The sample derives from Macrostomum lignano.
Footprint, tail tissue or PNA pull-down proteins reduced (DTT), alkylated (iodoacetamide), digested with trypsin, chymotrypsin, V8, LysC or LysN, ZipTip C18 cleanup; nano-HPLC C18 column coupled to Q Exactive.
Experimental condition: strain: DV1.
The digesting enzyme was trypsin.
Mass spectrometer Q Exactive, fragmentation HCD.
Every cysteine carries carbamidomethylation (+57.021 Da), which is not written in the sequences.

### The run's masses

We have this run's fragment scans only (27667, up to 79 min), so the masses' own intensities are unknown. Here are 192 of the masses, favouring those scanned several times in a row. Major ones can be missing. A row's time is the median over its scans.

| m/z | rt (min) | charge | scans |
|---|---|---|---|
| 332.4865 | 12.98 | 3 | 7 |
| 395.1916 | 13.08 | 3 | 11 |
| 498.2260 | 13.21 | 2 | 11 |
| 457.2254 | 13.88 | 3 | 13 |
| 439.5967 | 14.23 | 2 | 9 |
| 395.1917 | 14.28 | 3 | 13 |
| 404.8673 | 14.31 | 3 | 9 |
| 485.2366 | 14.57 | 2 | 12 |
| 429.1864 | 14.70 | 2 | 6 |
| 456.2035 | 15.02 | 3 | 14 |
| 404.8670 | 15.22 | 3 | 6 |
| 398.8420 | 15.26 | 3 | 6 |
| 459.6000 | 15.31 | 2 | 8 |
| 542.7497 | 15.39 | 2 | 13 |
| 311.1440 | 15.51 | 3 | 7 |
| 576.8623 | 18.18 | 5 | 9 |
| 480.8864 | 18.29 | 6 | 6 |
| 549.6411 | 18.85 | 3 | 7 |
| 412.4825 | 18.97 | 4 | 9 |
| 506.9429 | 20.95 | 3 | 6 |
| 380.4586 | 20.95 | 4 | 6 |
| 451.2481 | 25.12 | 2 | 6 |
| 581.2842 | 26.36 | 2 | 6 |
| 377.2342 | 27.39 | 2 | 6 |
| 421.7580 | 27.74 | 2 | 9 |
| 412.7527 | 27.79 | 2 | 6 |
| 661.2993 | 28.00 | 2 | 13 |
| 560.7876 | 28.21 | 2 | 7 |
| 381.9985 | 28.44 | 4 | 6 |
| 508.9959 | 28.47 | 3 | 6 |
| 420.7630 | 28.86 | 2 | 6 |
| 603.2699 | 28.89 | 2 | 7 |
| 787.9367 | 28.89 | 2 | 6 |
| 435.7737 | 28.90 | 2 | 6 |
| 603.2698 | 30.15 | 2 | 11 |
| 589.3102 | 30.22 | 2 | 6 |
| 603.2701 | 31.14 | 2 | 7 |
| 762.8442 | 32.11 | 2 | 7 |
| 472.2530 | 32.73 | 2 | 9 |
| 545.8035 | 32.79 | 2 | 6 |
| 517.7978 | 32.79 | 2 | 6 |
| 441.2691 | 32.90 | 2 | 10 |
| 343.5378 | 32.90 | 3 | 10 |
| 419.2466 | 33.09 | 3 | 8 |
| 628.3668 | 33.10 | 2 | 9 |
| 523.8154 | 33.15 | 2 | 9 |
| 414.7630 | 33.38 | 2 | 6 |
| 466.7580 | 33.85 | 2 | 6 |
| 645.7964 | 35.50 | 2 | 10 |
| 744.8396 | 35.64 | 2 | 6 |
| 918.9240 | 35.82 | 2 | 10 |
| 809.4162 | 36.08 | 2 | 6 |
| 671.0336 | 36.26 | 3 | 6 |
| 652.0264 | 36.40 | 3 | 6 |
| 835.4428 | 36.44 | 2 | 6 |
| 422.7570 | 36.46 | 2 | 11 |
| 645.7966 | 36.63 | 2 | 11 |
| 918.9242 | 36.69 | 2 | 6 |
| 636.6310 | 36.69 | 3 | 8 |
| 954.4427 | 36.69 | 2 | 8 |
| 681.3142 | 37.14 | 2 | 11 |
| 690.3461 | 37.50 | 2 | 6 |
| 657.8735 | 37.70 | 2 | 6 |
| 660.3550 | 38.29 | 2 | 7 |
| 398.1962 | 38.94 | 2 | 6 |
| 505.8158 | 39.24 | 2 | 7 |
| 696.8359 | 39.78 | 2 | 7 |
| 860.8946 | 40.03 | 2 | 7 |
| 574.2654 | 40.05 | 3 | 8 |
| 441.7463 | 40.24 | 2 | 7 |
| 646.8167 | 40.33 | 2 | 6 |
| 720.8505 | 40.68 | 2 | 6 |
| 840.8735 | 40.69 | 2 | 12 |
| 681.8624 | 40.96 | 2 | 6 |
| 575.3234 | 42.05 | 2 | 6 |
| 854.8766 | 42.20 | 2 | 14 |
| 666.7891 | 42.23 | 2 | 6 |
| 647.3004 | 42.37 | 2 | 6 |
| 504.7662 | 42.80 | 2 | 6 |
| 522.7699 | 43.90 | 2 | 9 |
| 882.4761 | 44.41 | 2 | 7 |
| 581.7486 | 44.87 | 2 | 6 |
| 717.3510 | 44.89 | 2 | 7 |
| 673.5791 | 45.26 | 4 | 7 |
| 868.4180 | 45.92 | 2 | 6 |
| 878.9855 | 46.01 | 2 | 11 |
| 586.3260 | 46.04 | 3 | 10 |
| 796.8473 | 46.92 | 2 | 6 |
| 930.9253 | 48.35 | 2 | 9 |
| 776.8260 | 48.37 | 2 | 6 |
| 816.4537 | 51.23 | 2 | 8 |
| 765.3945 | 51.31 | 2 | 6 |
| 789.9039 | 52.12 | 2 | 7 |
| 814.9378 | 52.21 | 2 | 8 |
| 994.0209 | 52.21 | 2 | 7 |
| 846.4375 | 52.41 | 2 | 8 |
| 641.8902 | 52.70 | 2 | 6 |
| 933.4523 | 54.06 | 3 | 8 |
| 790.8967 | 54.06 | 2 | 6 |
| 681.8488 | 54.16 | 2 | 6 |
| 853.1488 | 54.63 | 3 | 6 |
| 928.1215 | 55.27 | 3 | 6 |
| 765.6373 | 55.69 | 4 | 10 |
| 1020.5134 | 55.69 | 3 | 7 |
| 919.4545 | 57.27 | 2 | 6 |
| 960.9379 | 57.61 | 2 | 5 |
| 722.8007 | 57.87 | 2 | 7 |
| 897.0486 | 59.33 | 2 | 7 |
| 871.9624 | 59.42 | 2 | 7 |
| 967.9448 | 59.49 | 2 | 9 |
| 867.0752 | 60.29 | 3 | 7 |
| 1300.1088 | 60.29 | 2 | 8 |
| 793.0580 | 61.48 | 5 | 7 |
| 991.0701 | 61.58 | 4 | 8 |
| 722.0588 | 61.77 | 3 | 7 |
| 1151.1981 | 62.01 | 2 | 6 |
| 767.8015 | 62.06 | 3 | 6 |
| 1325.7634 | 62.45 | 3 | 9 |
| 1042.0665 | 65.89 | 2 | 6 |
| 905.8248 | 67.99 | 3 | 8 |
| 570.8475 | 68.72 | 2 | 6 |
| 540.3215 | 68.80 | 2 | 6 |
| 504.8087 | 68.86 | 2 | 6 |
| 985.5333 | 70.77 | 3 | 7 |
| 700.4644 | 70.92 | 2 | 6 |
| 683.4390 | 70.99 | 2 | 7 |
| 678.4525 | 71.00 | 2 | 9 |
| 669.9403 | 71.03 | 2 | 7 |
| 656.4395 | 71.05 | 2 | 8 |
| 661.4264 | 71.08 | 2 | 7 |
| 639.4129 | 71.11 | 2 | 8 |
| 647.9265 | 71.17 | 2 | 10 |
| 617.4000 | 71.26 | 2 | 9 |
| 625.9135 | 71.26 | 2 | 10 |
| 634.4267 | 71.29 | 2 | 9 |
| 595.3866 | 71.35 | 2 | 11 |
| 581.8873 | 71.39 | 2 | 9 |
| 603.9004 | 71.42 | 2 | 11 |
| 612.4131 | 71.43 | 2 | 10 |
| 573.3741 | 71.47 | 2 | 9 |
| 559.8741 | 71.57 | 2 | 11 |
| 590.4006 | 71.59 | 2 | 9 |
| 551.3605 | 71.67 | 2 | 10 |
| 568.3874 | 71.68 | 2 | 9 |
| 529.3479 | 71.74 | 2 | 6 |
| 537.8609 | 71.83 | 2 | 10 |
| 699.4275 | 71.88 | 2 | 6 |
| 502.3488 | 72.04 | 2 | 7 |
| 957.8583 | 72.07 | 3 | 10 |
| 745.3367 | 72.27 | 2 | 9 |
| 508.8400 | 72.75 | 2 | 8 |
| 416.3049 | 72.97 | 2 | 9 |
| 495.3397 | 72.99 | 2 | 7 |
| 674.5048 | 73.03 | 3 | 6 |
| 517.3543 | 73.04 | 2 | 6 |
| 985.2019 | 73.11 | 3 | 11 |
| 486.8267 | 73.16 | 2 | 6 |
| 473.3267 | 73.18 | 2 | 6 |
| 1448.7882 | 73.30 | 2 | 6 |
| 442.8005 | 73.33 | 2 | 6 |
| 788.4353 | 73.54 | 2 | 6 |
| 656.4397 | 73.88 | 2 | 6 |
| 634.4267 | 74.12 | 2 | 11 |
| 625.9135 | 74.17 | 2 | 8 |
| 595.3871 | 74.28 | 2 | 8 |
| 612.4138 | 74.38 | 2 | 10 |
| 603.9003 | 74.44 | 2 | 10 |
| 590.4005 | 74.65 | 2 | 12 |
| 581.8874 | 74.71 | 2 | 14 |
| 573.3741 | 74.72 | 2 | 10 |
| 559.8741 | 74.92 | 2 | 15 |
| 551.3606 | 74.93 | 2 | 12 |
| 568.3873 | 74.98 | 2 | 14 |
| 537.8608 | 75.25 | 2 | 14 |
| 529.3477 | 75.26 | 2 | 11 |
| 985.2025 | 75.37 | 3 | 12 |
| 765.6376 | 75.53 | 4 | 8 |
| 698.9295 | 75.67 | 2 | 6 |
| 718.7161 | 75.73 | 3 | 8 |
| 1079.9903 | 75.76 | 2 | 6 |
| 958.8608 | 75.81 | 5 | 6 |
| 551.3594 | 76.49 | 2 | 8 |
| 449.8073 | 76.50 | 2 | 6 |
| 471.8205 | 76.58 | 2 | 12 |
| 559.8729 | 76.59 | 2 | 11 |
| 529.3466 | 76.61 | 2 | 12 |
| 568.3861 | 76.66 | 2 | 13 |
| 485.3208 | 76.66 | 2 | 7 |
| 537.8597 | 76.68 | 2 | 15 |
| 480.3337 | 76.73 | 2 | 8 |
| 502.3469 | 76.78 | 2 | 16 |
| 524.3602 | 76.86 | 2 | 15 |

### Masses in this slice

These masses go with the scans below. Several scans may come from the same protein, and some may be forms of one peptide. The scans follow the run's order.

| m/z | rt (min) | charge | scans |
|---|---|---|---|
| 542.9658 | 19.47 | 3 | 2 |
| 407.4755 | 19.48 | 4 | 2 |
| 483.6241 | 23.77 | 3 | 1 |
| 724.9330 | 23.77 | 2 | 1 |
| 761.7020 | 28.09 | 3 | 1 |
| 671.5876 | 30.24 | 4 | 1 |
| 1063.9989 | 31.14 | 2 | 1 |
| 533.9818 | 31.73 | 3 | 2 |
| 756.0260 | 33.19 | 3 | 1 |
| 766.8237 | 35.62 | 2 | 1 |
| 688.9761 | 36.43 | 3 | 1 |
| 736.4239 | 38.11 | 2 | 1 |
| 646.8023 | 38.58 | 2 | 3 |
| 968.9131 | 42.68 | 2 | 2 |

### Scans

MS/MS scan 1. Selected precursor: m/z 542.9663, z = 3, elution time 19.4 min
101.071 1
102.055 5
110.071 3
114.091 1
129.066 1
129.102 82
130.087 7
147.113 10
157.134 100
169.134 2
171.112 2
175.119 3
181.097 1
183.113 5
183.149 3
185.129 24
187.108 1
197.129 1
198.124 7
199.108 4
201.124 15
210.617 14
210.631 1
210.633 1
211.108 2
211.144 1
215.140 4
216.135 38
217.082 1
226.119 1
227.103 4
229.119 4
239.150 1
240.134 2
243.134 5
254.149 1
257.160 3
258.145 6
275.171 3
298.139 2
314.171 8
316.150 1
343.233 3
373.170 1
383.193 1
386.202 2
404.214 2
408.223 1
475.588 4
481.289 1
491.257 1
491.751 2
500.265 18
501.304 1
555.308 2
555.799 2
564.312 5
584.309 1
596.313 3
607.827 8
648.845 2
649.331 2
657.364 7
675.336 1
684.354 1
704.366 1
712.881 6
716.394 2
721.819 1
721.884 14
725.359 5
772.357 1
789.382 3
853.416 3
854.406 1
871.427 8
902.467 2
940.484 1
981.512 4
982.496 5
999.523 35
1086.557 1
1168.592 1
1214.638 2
Peak annotations: Imm-Q 101.071 | Imm-E 102.055 | y1-H2O+ 129.102 | y1-NH3+ 130.087 | y1+ 147.113 | a2+ 157.134 | internal-PI-CO 183.149 | b2+ 185.129 | internal-VS 187.108 | internal-SK-H2O 198.124 | internal-EV-CO 201.124 | internal-EV-H2O 211.108 | internal-PI 211.144 | internal-IE-CO 215.140 | internal-SK 216.135 | internal-EV 229.119 | internal-IE 243.134 | y2-H2O+ 257.160 | y2-NH3+ 258.145 | y2+ 275.171 | internal-EVS-H2O 298.139 | b3+ 314.171 | internal-EVS 316.150 | y3-H2O+ 386.202 | y3+ 404.214 | internal-PINR 481.289 | y8-H2O++ 491.257 | y8-NH3++ 491.751 | b5+ 500.265 | y9-H2O++ 555.308 | y9-NH3++ 555.799 | y9++ 564.312 | internal-PINRD 596.313 | y10++ 607.827 | y11-NH3++ 648.845 | y11++ 657.364 | y5+ 675.336 | y12-H2O++ 712.881 | y12++ 721.884 | internal-PINRDE 725.359 | y6-NH3+ 772.357 | y6+ 789.382 | y7+ 902.467 | y8-H2O+ 981.512 | y8-NH3+ 982.496 | y8+ 999.523 | y10+ 1214.638
Plausible peptides:
  AIEVSKPINRDEQK (99%)
Source protein: VWFD domain-containing protein (A0A1I8JE62)

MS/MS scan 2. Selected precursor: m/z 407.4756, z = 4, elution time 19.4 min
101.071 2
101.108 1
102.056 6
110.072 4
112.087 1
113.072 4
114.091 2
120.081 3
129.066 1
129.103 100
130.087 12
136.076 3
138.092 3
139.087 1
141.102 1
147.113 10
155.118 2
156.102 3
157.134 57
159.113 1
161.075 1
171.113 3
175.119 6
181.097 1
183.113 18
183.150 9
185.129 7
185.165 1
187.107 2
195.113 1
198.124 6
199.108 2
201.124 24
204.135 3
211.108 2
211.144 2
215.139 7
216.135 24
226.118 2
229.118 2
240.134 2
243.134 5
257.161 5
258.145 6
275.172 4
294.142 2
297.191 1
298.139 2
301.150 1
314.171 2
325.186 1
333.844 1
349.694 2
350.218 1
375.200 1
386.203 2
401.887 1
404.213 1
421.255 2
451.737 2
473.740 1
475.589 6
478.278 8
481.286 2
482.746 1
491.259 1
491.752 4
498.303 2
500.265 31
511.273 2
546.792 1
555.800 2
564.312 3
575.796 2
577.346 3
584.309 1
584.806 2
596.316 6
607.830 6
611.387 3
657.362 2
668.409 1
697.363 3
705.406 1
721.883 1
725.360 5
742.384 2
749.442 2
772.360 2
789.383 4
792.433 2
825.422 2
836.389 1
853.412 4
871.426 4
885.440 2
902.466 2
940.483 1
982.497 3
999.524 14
The same neutral mass as scan 1, at another charge and at about the same time. The peaks in common include scan 1's y3+, y6+, y7+, y8+, y9++, y10++, y11++ and y12++.
Peak annotations: Imm-Q 101.071 | Imm-K 101.108 | Imm-E 102.056 | Imm-R-NH3 112.087 | y1-H2O+ 129.103 | y1-NH3+ 130.087 | y2++ 138.092 | y1+ 147.113 | a2+ 157.134 | b2+ 185.129 | y2-H2O+ 257.161 | y2-NH3+ 258.145 | y2+ 275.172 | b3+ 314.171 | internal-PIN 325.186 | y8+++ 333.844 | y3-H2O+ 386.203 | y3+ 404.213 | y7++ 451.737 | internal-PINR 481.286 | y8-H2O++ 491.259 | y8-NH3++ 491.752 | b5+ 500.265 | y9-NH3++ 555.800 | y9++ 564.312 | internal-PINRD 596.316 | y10++ 607.830 | y11++ 657.362 | y12++ 721.883 | internal-PINRDE 725.360 | y6-NH3+ 772.360 | y6+ 789.383 | y7-NH3+ 885.440 | y7+ 902.466 | y8-NH3+ 982.497 | y8+ 999.524
Plausible peptides:
  AIEVSKPINRDEQK (99%)
Source protein: VWFD domain-containing protein (A0A1I8JE62)

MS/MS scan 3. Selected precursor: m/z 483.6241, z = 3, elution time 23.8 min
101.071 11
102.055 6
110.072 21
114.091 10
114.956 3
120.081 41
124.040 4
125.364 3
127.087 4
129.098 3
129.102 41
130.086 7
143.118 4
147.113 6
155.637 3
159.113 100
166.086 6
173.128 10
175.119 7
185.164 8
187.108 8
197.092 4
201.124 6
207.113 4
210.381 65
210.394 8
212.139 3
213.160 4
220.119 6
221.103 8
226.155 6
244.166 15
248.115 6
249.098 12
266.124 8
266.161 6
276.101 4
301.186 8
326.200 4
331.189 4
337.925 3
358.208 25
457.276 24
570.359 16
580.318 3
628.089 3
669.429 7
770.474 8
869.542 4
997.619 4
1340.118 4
Peak annotations: Imm-Q 101.071 | Imm-H 110.072 | y1-H2O+ 129.102 | y1-NH3+ 130.086 | y1+ 147.113 | a2+ 159.113 | internal-VT-CO 173.128 | internal-VL-CO 185.164 | b2+ 187.108 | internal-VT 201.124 | internal-VL 213.160 | y2-H2O+ 226.155 | y2+ 244.166 | internal-QH 266.124 | internal-HK 266.161 | y3+ 301.186 | b6-H2O++ 331.189 | y4+ 358.208 | y5+ 457.276 | y6+ 570.359 | b5+ 580.318 | y7+ 669.429 | y8+ 770.474 | y9+ 869.542
Plausible peptides:
  SVQHKVTVLVGGPK (99%)
Source protein: VWFD domain-containing protein (A0A1I8JE62)

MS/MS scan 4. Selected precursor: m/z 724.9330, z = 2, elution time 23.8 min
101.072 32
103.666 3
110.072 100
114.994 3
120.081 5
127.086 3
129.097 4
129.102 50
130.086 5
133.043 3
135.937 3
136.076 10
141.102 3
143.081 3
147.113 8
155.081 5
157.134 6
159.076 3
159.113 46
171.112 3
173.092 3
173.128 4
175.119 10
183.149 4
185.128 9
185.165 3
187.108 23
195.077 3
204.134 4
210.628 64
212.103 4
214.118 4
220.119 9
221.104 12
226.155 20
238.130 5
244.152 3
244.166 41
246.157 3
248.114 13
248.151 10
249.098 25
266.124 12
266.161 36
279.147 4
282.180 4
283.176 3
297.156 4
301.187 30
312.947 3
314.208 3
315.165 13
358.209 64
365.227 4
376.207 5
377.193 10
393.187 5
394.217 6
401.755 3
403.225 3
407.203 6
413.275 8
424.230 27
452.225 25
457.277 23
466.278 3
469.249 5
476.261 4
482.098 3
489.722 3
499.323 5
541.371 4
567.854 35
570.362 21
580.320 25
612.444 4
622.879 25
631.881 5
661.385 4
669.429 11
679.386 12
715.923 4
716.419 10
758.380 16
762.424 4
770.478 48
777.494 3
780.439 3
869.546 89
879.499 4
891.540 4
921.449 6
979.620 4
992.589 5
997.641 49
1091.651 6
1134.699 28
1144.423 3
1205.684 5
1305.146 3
Same neutral mass as scan 3, at another charge and at about the same time. Recurring here: that scan's y2+, y3+, y4+, y5+, y6+, y7+, y8+ and y9+.
Peak annotations: Imm-Q 101.072 | Imm-H 110.072 | internal-GP-CO 127.086 | y1-H2O+ 129.102 | y1-NH3+ 130.086 | y1+ 147.113 | internal-GP 155.081 | a2+ 159.113 | b2+ 187.108 | internal-GGP 212.103 | internal-VGG 214.118 | y2-H2O+ 226.155 | internal-QH-CO 238.130 | y2+ 244.166 | internal-QH 266.124 | internal-HK 266.161 | y3-H2O+ 283.176 | b3-H2O+ 297.156 | y3+ 301.187 | internal-TVL 314.208 | b3+ 315.165 | y4+ 358.209 | internal-HKV 365.227 | internal-QHK 394.217 | internal-VTVL 413.275 | a4+ 424.230 | b4+ 452.225 | y5+ 457.277 | internal-HKVT 466.278 | y10++ 499.323 | y11++ 567.854 | y6+ 570.362 | b5+ 580.320 | y12-H2O++ 622.879 | y12++ 631.881 | y7+ 669.429 | b6+ 679.386 | prec-H2O++ 715.923 | prec-NH3++ 716.419 | b7-H2O+ 762.424 | y8+ 770.478 | b7+ 780.439 | y9+ 869.546 | b8+ 879.499 | b9+ 992.589 | y10+ 997.641 | b10+ 1091.651 | y11+ 1134.699
Plausible peptides:
  SVQHKVTVLVGGPK (99%)
Source protein: VWFD domain-containing protein (A0A1I8JE62)

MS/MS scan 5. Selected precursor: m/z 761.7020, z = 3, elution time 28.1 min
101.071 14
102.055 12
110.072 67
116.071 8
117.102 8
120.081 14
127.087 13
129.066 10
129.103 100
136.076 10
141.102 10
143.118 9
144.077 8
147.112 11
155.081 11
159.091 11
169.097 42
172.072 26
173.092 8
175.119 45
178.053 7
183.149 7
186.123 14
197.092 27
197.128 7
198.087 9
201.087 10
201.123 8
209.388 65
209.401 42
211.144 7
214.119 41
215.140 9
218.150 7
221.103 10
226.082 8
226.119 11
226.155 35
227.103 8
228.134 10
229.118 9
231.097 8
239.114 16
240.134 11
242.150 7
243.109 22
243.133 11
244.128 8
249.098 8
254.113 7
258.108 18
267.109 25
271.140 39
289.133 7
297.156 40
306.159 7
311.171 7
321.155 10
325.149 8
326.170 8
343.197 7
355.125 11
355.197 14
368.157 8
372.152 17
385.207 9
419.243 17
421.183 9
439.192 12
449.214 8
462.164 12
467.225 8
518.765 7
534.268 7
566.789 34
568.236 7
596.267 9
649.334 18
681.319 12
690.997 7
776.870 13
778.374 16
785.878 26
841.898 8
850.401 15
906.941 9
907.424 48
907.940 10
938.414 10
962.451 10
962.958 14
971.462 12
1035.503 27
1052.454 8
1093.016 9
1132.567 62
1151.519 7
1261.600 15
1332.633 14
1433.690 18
Peak annotations: Imm-E 102.055 | Imm-H 110.072 | y1+ 175.119 | a2+ 186.123 | b2-NH3+ 197.092 | b2+ 214.119 | internal-NGA 243.109 | b3-NH3+ 254.113 | internal-GAE 258.108 | b3+ 271.140 | y2-NH3+ 289.133 | y2+ 306.159 | b4-NH3+ 325.149 | internal-EPK 355.197 | internal-EHT 368.157 | internal-NGAE 372.152 | y3+ 419.243 | internal-EHTA 439.192 | b9-H2O++ 467.225 | y9++ 566.789 | y5+ 649.334 | y13-H2O++ 776.870 | y6+ 778.374 | y13++ 785.878 | y14-NH3++ 841.898 | b8+ 850.401 | y15++ 906.941 | y7+ 907.424 | y16-H2O++ 962.451 | y16-NH3++ 962.958 | y16++ 971.462 | y8+ 1035.503 | y9+ 1132.567 | b11+ 1151.519 | y10+ 1261.600 | y11+ 1332.633 | y12+ 1433.690
Plausible peptides:
  VNGAEIEHTAEPKEETEIMR (99%)
Source protein: VWFD domain-containing protein (A0A1I8JE62)

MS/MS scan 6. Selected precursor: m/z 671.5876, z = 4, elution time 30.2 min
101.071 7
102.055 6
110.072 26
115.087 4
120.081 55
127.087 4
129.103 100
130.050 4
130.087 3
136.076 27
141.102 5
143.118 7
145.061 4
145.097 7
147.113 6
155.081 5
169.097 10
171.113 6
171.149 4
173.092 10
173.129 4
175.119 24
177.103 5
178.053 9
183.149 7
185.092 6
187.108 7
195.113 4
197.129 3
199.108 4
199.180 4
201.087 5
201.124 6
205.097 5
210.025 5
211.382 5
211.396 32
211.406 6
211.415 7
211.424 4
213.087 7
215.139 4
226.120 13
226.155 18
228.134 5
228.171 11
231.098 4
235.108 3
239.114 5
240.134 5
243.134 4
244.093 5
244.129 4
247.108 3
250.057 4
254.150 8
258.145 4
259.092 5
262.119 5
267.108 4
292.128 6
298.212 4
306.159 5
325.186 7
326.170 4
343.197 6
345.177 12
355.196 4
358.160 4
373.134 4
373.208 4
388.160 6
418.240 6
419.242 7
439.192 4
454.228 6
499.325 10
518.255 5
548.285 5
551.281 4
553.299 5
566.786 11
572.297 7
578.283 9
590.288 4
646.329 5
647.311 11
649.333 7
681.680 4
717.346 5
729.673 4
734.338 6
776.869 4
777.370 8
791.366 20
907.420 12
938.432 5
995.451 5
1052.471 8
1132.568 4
Relative to scan 5, this peptide measures about 400.24 Da heavier. Recurring here: that scan's y1+, y2+, y3+, y5+, y7+, y9+ and y9++.
Peak annotations: Imm-E 102.055 | Imm-H 110.072 | a2+ 145.097 | b2-H2O+ 155.081 | b2+ 173.092 | y1+ 175.119 | b3-H2O+ 254.150 | y2+ 306.159 | y3+ 419.242 | b5+ 499.325 | y8++ 518.255 | y4+ 548.285 | y9++ 566.786 | y5+ 649.333 | y12++ 717.346 | y13-H2O++ 776.869 | y13-NH3++ 777.370 | y7+ 907.420 | y9+ 1132.568
Plausible peptides:
  ATVKVN[Deamidated]GAEIEHTAEPKEETEIMR (85%)
Source protein: VWFD domain-containing protein (A0A1I8JE62)

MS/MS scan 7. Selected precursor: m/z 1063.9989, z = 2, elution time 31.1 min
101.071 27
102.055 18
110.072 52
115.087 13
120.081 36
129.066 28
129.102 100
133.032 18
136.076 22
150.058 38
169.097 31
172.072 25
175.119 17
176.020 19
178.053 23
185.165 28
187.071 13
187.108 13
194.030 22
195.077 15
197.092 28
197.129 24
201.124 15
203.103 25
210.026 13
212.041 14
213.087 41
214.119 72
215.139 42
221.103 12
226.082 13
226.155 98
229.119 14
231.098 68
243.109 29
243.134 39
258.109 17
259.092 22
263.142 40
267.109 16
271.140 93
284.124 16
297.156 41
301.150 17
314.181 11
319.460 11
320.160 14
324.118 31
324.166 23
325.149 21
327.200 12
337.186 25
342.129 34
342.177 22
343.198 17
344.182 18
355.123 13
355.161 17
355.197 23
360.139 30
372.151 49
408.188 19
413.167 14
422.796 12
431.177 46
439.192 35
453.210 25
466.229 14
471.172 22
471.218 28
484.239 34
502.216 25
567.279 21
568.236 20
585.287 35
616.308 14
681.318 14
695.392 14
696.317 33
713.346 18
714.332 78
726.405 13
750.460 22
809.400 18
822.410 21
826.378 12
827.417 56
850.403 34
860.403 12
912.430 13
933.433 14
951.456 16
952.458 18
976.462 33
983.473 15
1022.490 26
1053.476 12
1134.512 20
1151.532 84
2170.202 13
Against scan 5, this peptide measures about 156.10 Da lighter. Shared peaks include that scan's b2+, b3+, b8+ and b11+. Moved by the same mass: scan 5's y2+ to 150.058 (y1+ here), y3+ to 263.142 (y2+ here), y9+ to 976.462 (y8+ here).
Peak annotations: Imm-E 102.055 | Imm-H 110.072 | y1+ 150.058 | b2-NH3+ 197.092 | b2+ 214.119 | internal-NGA 243.109 | internal-GAE 258.109 | y2+ 263.142 | b3+ 271.140 | a4+ 314.181 | b4-H2O+ 324.166 | b4-NH3+ 325.149 | internal-EPK-H2O 337.186 | internal-EET-H2O 342.129 | b4+ 342.177 | internal-TEI 344.182 | internal-EPK 355.197 | internal-EET 360.139 | internal-NGAE 372.151 | internal-EHTA 439.192 | b5-H2O+ 453.210 | b5+ 471.218 | internal-EPKE 484.239 | b6-NH3+ 567.279 | internal-PKEET 585.287 | b7-NH3+ 696.317 | b7+ 713.346 | internal-PKEETE 714.332 | a8+ 822.410 | b8+ 850.403 | b9+ 951.456 | b9+ isotope 952.458 | y8+ 976.462 | b10+ 1022.490 | b11-NH3+ 1134.512 | b11+ 1151.532
Plausible peptides:
  VNGAEIEHTAEPKEETEIM (99%)
Source protein: VWFD domain-containing protein (A0A1I8JE62)

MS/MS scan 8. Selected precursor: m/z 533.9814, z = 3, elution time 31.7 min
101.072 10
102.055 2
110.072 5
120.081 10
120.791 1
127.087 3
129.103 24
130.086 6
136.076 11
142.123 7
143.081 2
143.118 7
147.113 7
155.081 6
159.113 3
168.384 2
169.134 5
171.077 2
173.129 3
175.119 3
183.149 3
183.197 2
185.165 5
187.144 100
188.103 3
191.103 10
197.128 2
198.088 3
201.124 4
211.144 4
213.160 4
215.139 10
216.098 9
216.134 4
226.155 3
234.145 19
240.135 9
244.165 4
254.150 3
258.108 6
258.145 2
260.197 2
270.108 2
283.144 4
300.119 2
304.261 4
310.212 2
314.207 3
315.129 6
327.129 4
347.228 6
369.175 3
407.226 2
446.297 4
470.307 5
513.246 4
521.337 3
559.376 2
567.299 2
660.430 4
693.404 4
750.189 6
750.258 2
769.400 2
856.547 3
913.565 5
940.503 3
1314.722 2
Peak annotations: Imm-E 102.055 | internal-GP-CO 127.087 | y1-H2O+ 129.103 | y1-NH3+ 130.086 | y1+ 147.113 | internal-GP 155.081 | internal-VT-CO 173.129 | internal-IV-CO 185.165 | a2+ 187.144 | internal-NT-CO 188.103 | b2-H2O+ 197.128 | internal-NT-H2O 198.088 | internal-VT 201.124 | internal-IV 213.160 | b2+ 215.139 | internal-NT 216.098 | y2-H2O+ 216.134 | y2+ 234.145 | internal-EK-H2O 240.135 | internal-GPV 254.150 | internal-EK 258.145 | internal-VTI 314.207 | y3+ 347.228 | y4+ 446.297 | y10++ 521.337 | y5+ 559.376 | y6+ 660.430 | y13++ 693.404 | y8+ 856.547 | y9+ 913.565 | b9+ 940.503
Plausible peptides:
  TINTEKGPVTIVISK (99%)
Source protein: VWFD domain-containing protein (A0A1I8JE62)

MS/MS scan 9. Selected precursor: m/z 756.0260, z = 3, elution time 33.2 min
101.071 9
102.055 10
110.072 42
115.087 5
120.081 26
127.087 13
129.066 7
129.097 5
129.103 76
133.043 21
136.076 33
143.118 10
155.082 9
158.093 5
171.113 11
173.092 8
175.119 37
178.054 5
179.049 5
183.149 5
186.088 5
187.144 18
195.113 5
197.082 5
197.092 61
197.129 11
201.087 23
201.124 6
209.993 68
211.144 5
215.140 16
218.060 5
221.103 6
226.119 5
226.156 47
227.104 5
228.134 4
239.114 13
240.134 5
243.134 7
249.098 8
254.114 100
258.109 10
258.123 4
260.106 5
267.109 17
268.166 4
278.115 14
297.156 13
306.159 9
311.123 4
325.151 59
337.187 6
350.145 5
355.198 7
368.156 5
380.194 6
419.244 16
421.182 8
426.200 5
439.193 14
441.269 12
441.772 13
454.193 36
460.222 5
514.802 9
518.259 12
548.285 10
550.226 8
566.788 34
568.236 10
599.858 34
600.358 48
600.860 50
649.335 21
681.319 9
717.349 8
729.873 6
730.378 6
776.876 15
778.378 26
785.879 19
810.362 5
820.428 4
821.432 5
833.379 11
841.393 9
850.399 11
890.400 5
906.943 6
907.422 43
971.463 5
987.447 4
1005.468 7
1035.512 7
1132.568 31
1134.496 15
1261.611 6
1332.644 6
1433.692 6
Against scan 5, this peptide measures about 17.03 Da lighter. Shared peaks include that scan's y9+, y9++, y10+, y11+, y12+, y13++, y15++ and y16++. Moved by the same mass: scan 5's b2+ to 197.092, b3+ to 254.114, b8+ to 833.379, b11+ to 1134.496.
Peak annotations: internal-GA-CO 101.071 | Imm-E 102.055 | Imm-H 110.072 | internal-GA 129.066 | internal-TA-H2O 155.082 | y1-NH3+ 158.093 | internal-TA 173.092 | y1+ 175.119 | b2+ 197.092 | internal-AE 201.087 | internal-EI-CO 215.140 | internal-HT-H2O 221.103 | a3+ 226.119 | internal-PK 226.156 | internal-EP 227.104 | internal-HT 239.114 | internal-EI 243.134 | internal-EH-H2O 249.098 | b3+ 254.114 | internal-GAE 258.109 | internal-EH 267.109 | a4+ 297.156 | y2+ 306.159 | b4+ 325.151 | internal-EPK-H2O 337.187 | internal-EHT-H2O 350.145 | internal-EPK 355.198 | internal-EHT 368.156 | internal-IEH 380.194 | y3+ 419.244 | a5+ 426.200 | internal-EHTA 439.193 | b5+ 454.193 | y8++ 518.259 | y4+ 548.285 | y9++ 566.788 | y5+ 649.335 | y12++ 717.349 | y13-H2O++ 776.876 | y6+ 778.378 | y13++ 785.879 | b8+ 833.379 | y14-H2O++ 841.393 | y14++ 850.399 | y7-NH3+ 890.400 | y15++ 906.943 | y7+ 907.422 | y16++ 971.463 | b10-H2O+ 987.447 | b10+ 1005.468 | y8+ 1035.512 | y9+ 1132.568 | b11+ 1134.496 | y10+ 1261.611 | y11+ 1332.644 | y12+ 1433.692
Plausible peptides:
  VN[Ammonia-loss]GAEIEHTAEPKEETEIMR (75%)
Source protein: VWFD domain-containing protein (A0A1I8JE62), if the peptide is right

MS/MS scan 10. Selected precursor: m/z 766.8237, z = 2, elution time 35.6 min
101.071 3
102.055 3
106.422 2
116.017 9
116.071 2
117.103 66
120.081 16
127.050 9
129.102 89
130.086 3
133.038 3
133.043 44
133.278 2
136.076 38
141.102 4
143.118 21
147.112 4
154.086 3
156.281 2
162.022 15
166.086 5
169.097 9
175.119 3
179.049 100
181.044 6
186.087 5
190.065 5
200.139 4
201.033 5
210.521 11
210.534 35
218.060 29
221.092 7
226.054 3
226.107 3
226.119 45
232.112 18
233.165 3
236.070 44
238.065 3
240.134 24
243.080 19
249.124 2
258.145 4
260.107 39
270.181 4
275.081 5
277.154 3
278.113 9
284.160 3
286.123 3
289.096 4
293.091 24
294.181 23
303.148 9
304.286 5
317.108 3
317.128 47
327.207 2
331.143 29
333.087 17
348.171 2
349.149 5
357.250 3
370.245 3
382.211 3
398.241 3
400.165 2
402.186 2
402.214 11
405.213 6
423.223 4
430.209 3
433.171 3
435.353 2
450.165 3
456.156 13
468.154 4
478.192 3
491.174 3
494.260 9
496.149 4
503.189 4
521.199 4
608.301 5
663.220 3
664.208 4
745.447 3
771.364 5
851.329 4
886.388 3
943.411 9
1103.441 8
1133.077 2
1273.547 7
Peak annotations: Imm-E 102.055 | Imm-F 120.081 | Imm-C(cam) 133.043 | Imm-Y 136.076 | y1+ 166.086 | a2+ 232.112 | b2+ 260.107 | y2-NH3+ 277.154 | y2+ 294.181 | b3+ 317.128 | internal-CGL 331.143 | internal-CGD 333.087 | internal-YNA 349.149 | a4+ 402.214 | y3-H2O+ 405.213 | y3+ 423.223 | b4+ 430.209 | internal-YNAE 478.192 | internal-CGLC 491.174 | y4+ 494.260 | internal-CGDY 496.149 | y5+ 608.301 | y6+ 771.364 | y7+ 886.388 | y8+ 943.411 | y9+ 1103.441 | y11+ 1273.547
Plausible peptides:
  VCGLCGDYNAEKF (90%)
Source protein: VWFD domain-containing protein (A0A1I8JE62)

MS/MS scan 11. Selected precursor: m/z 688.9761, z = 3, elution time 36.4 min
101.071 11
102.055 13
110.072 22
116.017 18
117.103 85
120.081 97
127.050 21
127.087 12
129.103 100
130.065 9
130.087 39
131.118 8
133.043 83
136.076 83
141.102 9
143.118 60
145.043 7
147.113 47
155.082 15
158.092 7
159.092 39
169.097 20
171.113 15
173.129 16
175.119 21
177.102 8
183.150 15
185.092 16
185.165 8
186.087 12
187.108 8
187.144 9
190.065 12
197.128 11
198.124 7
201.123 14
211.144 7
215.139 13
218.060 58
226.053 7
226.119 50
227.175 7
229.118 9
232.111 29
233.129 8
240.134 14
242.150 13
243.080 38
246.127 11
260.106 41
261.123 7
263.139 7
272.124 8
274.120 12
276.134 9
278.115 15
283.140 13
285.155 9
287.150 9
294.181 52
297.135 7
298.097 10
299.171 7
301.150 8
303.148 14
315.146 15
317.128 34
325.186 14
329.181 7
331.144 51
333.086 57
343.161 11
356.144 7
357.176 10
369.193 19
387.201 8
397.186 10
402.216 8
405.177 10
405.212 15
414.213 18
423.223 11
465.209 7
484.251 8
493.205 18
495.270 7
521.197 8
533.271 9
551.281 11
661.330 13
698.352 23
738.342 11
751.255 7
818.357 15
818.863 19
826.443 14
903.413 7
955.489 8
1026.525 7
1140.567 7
Compared with scan 10, the neutral mass is about 532.27 Da heavier. Recurring here: that scan's b2+ and b3+. Moved by the same mass: scan 10's y1+ to 698.352 (y5+ here), y2+ to 826.443 (y6+ here), y3+ to 955.489 (y7+ here), y4+ to 1026.525 (y8+ here), y5+ to 1140.567 (y9+ here).
Peak annotations: Imm-Q 101.071 | Imm-E 102.055 | Imm-F 120.081 | y1-H2O+ 129.103 | y1-NH3+ 130.087 | Imm-C(cam) 133.043 | Imm-Y 136.076 | y1+ 147.113 | a2+ 232.111 | b2+ 260.106 | y2+ 294.181 | b3+ 317.128 | internal-AEK 329.181 | internal-CGL 331.144 | internal-CGD 333.086 | internal-FQE 405.177 | y3-H2O+ 405.212 | y3+ 423.223 | y4-H2O+ 533.271 | y4+ 551.281 | y5+ 698.352 | y12++ 738.342 | y13++ 818.357 | y13++ isotope 818.863 | y6+ 826.443 | y15++ 903.413 | y7+ 955.489 | y8+ 1026.525 | y9+ 1140.567
Plausible peptides:
  VCGLCGDYNAEKFQEFK (99%)
Source protein: VWFD domain-containing protein (A0A1I8JE62)

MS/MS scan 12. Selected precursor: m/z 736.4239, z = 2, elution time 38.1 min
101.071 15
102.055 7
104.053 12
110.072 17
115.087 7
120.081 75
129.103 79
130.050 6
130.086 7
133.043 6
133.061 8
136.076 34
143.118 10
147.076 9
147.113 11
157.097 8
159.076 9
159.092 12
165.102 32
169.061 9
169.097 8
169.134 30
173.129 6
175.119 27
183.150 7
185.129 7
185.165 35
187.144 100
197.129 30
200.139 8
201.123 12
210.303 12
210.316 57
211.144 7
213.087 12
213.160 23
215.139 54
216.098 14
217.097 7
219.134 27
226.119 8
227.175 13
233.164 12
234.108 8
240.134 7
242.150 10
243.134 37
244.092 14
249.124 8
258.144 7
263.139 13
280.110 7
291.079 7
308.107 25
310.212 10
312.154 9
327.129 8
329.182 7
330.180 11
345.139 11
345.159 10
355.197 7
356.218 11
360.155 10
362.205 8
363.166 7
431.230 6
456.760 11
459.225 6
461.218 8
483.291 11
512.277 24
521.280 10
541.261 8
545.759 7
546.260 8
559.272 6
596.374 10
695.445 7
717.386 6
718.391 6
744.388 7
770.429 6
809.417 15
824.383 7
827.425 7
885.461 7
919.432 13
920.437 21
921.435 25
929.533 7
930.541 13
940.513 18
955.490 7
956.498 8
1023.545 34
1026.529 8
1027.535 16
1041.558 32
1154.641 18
Compared with scan 8, this peptide measures about 128.09 Da lighter. The peaks in common include scan 8's b2+ and b9+. Shifted by that mass: that scan's y3+ to 219.134 (y2+ here).
Peak annotations: Imm-E 102.055 | a2+ 187.144 | b2-H2O+ 197.129 | y2-H2O+ 201.123 | b2+ 215.139 | y2+ 219.134 | b3-NH3+ 312.154 | internal-NTE-H2O 327.129 | b3+ 329.182 | internal-NTE 345.139 | internal-GPVT 355.197 | b10-H2O++ 512.277 | b10++ 521.280 | b5-H2O+ 541.261 | b5+ 559.272 | b7+ 744.388 | b9+ 940.513 | b10-H2O+ 1023.545 | b10+ 1041.558 | b11+ 1154.641
Plausible peptides:
  TINTEKGPVTIVIS (99%)
Source protein: VWFD domain-containing protein (A0A1I8JE62)

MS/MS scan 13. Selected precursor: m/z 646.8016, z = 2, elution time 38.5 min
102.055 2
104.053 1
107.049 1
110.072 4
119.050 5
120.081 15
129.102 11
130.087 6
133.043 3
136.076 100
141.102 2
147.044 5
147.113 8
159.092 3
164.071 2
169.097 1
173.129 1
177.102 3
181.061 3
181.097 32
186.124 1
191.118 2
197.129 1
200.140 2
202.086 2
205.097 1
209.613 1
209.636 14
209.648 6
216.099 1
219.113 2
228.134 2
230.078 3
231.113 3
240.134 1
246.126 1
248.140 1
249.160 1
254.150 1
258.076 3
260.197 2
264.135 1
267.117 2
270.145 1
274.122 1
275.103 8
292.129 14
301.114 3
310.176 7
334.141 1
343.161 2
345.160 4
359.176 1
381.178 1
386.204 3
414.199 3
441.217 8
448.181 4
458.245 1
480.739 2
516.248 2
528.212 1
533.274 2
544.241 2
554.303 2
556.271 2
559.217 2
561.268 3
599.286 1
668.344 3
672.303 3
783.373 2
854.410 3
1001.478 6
Peak annotations: Imm-M 104.053 | Imm-F 120.081 | y1-H2O+ 129.102 | y1-NH3+ 130.087 | Imm-Y 136.076 | y1+ 147.113 | internal-FA-CO 191.118 | internal-NI-CO 200.140 | internal-FA 219.113 | internal-NI 228.134 | internal-DN 230.078 | a2+ 264.135 | b2-H2O+ 274.122 | b2-NH3+ 275.103 | b2+ 292.129 | internal-ADN 301.114 | y2+ 310.176 | internal-FAD 334.141 | internal-DNI 343.161 | internal-NIM 359.176 | internal-ADNI 414.199 | y3+ 441.217 | internal-FADN 448.181 | y4+ 554.303 | y9-H2O++ 556.271 | y5+ 668.344 | y6+ 783.373 | y7+ 854.410 | y8+ 1001.478
Plausible peptides:
  YQFADNIMYK (99%)
Source protein: VWFD domain-containing protein (A0A1I8JE62)

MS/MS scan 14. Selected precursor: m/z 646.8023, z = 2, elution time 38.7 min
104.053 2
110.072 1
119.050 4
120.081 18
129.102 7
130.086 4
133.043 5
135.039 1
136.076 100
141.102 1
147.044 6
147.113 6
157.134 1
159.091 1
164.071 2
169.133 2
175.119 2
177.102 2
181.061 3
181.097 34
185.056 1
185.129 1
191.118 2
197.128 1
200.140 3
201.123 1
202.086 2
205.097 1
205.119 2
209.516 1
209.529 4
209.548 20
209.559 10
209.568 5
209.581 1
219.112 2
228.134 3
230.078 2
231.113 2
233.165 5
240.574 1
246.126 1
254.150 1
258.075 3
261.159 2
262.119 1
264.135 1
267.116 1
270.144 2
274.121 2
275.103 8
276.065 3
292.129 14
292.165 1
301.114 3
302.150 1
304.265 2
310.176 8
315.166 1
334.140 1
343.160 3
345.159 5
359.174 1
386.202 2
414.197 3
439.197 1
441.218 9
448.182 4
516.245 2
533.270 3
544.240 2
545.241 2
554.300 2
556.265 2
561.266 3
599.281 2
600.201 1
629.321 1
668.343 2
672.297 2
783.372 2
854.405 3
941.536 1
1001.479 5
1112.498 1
The same precursor as scan 13 and at about the same time. Shared peaks include that scan's y1+, y2+, y3+, y4+, y5+, y6+, y7+ and y8+.
Peak annotations: Imm-M 104.053 | Imm-F 120.081 | y1-H2O+ 129.102 | y1-NH3+ 130.086 | Imm-Y 136.076 | y1+ 147.113 | internal-FA-CO 191.118 | internal-NI-CO 200.140 | internal-FA 219.112 | internal-NI 228.134 | internal-DN 230.078 | a2+ 264.135 | b2-H2O+ 274.121 | b2-NH3+ 275.103 | b2+ 292.129 | y2-H2O+ 292.165 | internal-ADN 301.114 | y2+ 310.176 | internal-FAD 334.140 | internal-DNI 343.160 | internal-NIM 359.174 | internal-ADNI 414.197 | b3+ 439.197 | y3+ 441.218 | internal-FADN 448.182 | y4+ 554.300 | y9-H2O++ 556.265 | y5+ 668.343 | y6+ 783.372 | y7+ 854.405 | y8+ 1001.479
Plausible peptides:
  YQFADNIMYK (99%)
Source protein: VWFD domain-containing protein (A0A1I8JE62)

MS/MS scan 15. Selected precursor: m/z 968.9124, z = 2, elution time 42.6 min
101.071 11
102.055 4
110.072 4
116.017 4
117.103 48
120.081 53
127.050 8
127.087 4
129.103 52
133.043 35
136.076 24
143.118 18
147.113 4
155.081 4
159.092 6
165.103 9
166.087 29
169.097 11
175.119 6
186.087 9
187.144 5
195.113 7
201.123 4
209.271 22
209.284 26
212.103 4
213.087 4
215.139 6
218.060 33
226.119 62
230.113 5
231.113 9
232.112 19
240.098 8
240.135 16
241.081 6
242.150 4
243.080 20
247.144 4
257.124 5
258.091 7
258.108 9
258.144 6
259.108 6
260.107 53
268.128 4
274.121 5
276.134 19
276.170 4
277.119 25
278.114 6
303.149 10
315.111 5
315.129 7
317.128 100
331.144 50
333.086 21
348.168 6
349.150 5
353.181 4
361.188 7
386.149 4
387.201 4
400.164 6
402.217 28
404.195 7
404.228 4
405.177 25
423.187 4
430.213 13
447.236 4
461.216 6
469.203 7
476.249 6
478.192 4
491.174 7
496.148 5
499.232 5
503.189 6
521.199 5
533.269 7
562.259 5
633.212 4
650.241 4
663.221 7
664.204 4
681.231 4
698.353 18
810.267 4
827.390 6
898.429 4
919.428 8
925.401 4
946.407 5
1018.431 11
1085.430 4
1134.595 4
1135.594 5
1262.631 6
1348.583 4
Compared with scan 11, the neutral mass is about 128.10 Da lighter. Recurring here: that scan's b2+ and b3+. Shifted by that mass: scan 11's y2+ to 166.087 (y1+ here), y4+ to 423.187 (y3+ here), y6+ to 698.353 (y5+ here), y7+ to 827.390 (y6+ here), y8+ to 898.429 (y7+ here).
Peak annotations: Imm-Q 101.071 | Imm-E 102.055 | Imm-F 120.081 | Imm-C(cam) 133.043 | Imm-Y 136.076 | y1+ 166.087 | a2+ 232.112 | b2+ 260.107 | y2-H2O+ 277.119 | internal-NAE 315.129 | b3+ 317.128 | internal-CGL 331.144 | internal-CGD 333.086 | internal-YNA 349.150 | a4+ 402.217 | internal-KFQ 404.228 | y3-H2O+ 405.177 | y3+ 423.187 | b4+ 430.213 | internal-AEKF 476.249 | internal-YNAE 478.192 | internal-CGLC 491.174 | internal-CGDY 496.148 | internal-EKFQ 533.269 | y5+ 698.353 | y6+ 827.390 | y7+ 898.429
Plausible peptides:
  VCGLCGDYNAEKFQEF (98%)
Source protein: VWFD domain-containing protein (A0A1I8JE62)

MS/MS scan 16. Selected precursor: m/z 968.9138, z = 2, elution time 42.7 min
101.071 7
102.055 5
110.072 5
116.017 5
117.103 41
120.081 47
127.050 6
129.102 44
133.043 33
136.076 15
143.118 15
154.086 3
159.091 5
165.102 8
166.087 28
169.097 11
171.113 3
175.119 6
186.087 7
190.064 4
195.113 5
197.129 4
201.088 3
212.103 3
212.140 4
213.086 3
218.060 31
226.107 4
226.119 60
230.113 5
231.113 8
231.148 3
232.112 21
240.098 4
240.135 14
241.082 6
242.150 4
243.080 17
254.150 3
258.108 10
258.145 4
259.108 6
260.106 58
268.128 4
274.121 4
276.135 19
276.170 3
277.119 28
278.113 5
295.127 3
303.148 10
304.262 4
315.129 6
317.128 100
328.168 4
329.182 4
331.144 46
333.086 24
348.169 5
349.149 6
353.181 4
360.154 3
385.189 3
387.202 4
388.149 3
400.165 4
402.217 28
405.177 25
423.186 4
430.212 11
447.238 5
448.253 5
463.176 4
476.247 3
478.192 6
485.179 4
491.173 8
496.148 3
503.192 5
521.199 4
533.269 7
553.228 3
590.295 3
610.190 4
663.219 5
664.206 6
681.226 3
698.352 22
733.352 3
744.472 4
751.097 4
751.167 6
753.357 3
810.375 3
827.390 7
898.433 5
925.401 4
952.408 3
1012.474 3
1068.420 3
The same precursor as scan 15 and at about the same time. Recurring here: that scan's b2+, b3+, b4+, y1+, y3+, y5+, y6+ and y7+.
Peak annotations: Imm-Q 101.071 | Imm-E 102.055 | Imm-F 120.081 | Imm-C(cam) 133.043 | Imm-Y 136.076 | y1+ 166.087 | a2+ 232.112 | b2+ 260.106 | y2-H2O+ 277.119 | y2+ 295.127 | internal-NAE 315.129 | b3+ 317.128 | internal-AEK 329.182 | internal-CGL 331.144 | internal-CGD 333.086 | internal-YNA 349.149 | a4+ 402.217 | y3-H2O+ 405.177 | y3+ 423.186 | b4+ 430.212 | internal-AEKF 476.247 | internal-YNAE 478.192 | internal-CGLC 491.173 | internal-CGDY 496.148 | internal-EKFQ 533.269 | y4-NH3+ 553.228 | y5+ 698.352 | y6-NH3+ 810.375 | y6+ 827.390 | y7+ 898.433 | y8+ 1012.474
Plausible peptides:
  VCGLCGDYNAEKFQEF (99%)
Source protein: VWFD domain-containing protein (A0A1I8JE62)

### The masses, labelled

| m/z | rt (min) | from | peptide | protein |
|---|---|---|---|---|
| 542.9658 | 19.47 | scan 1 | AIEVSKPINRDEQK | VWFD domain-containing protein (A0A1I8JE62) |
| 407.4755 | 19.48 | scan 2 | AIEVSKPINRDEQK | VWFD domain-containing protein (A0A1I8JE62) |
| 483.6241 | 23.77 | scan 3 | SVQHKVTVLVGGPK | VWFD domain-containing protein (A0A1I8JE62) |
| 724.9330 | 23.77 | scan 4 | SVQHKVTVLVGGPK | VWFD domain-containing protein (A0A1I8JE62) |
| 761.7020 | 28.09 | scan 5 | VNGAEIEHTAEPKEETEIMR | VWFD domain-containing protein (A0A1I8JE62) |
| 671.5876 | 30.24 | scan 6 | ATVKVN[Deamidated]GAEIEHTAEPKEETEIMR | VWFD domain-containing protein (A0A1I8JE62) |
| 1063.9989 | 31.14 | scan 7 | VNGAEIEHTAEPKEETEIM | VWFD domain-containing protein (A0A1I8JE62) |
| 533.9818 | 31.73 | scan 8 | TINTEKGPVTIVISK | VWFD domain-containing protein (A0A1I8JE62) |
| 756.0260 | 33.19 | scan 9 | VN[Ammonia-loss]GAEIEHTAEPKEETEIMR (uncertain) | VWFD domain-containing protein (A0A1I8JE62), if the peptide is right |
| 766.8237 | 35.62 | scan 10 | VCGLCGDYNAEKF | VWFD domain-containing protein (A0A1I8JE62) |
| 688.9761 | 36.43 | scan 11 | VCGLCGDYNAEKFQEFK | VWFD domain-containing protein (A0A1I8JE62) |
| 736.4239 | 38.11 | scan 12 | TINTEKGPVTIVIS | VWFD domain-containing protein (A0A1I8JE62) |
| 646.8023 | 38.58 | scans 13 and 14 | YQFADNIMYK | VWFD domain-containing protein (A0A1I8JE62) |
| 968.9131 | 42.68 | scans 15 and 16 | VCGLCGDYNAEKFQEF | VWFD domain-containing protein (A0A1I8JE62) |

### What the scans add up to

- Scans 1, 2, 3, 4, 5, 6, 7, 8, 10, 11, 12, 13, 14, 15 and 16: 11 peptides of VWFD domain-containing protein (A0A1I8JE62). These scans cover residues 1503-1540, 1542-1566, 1569-1582 and 1598-1614 of its 2081 residues. Scan 9 may belong here too.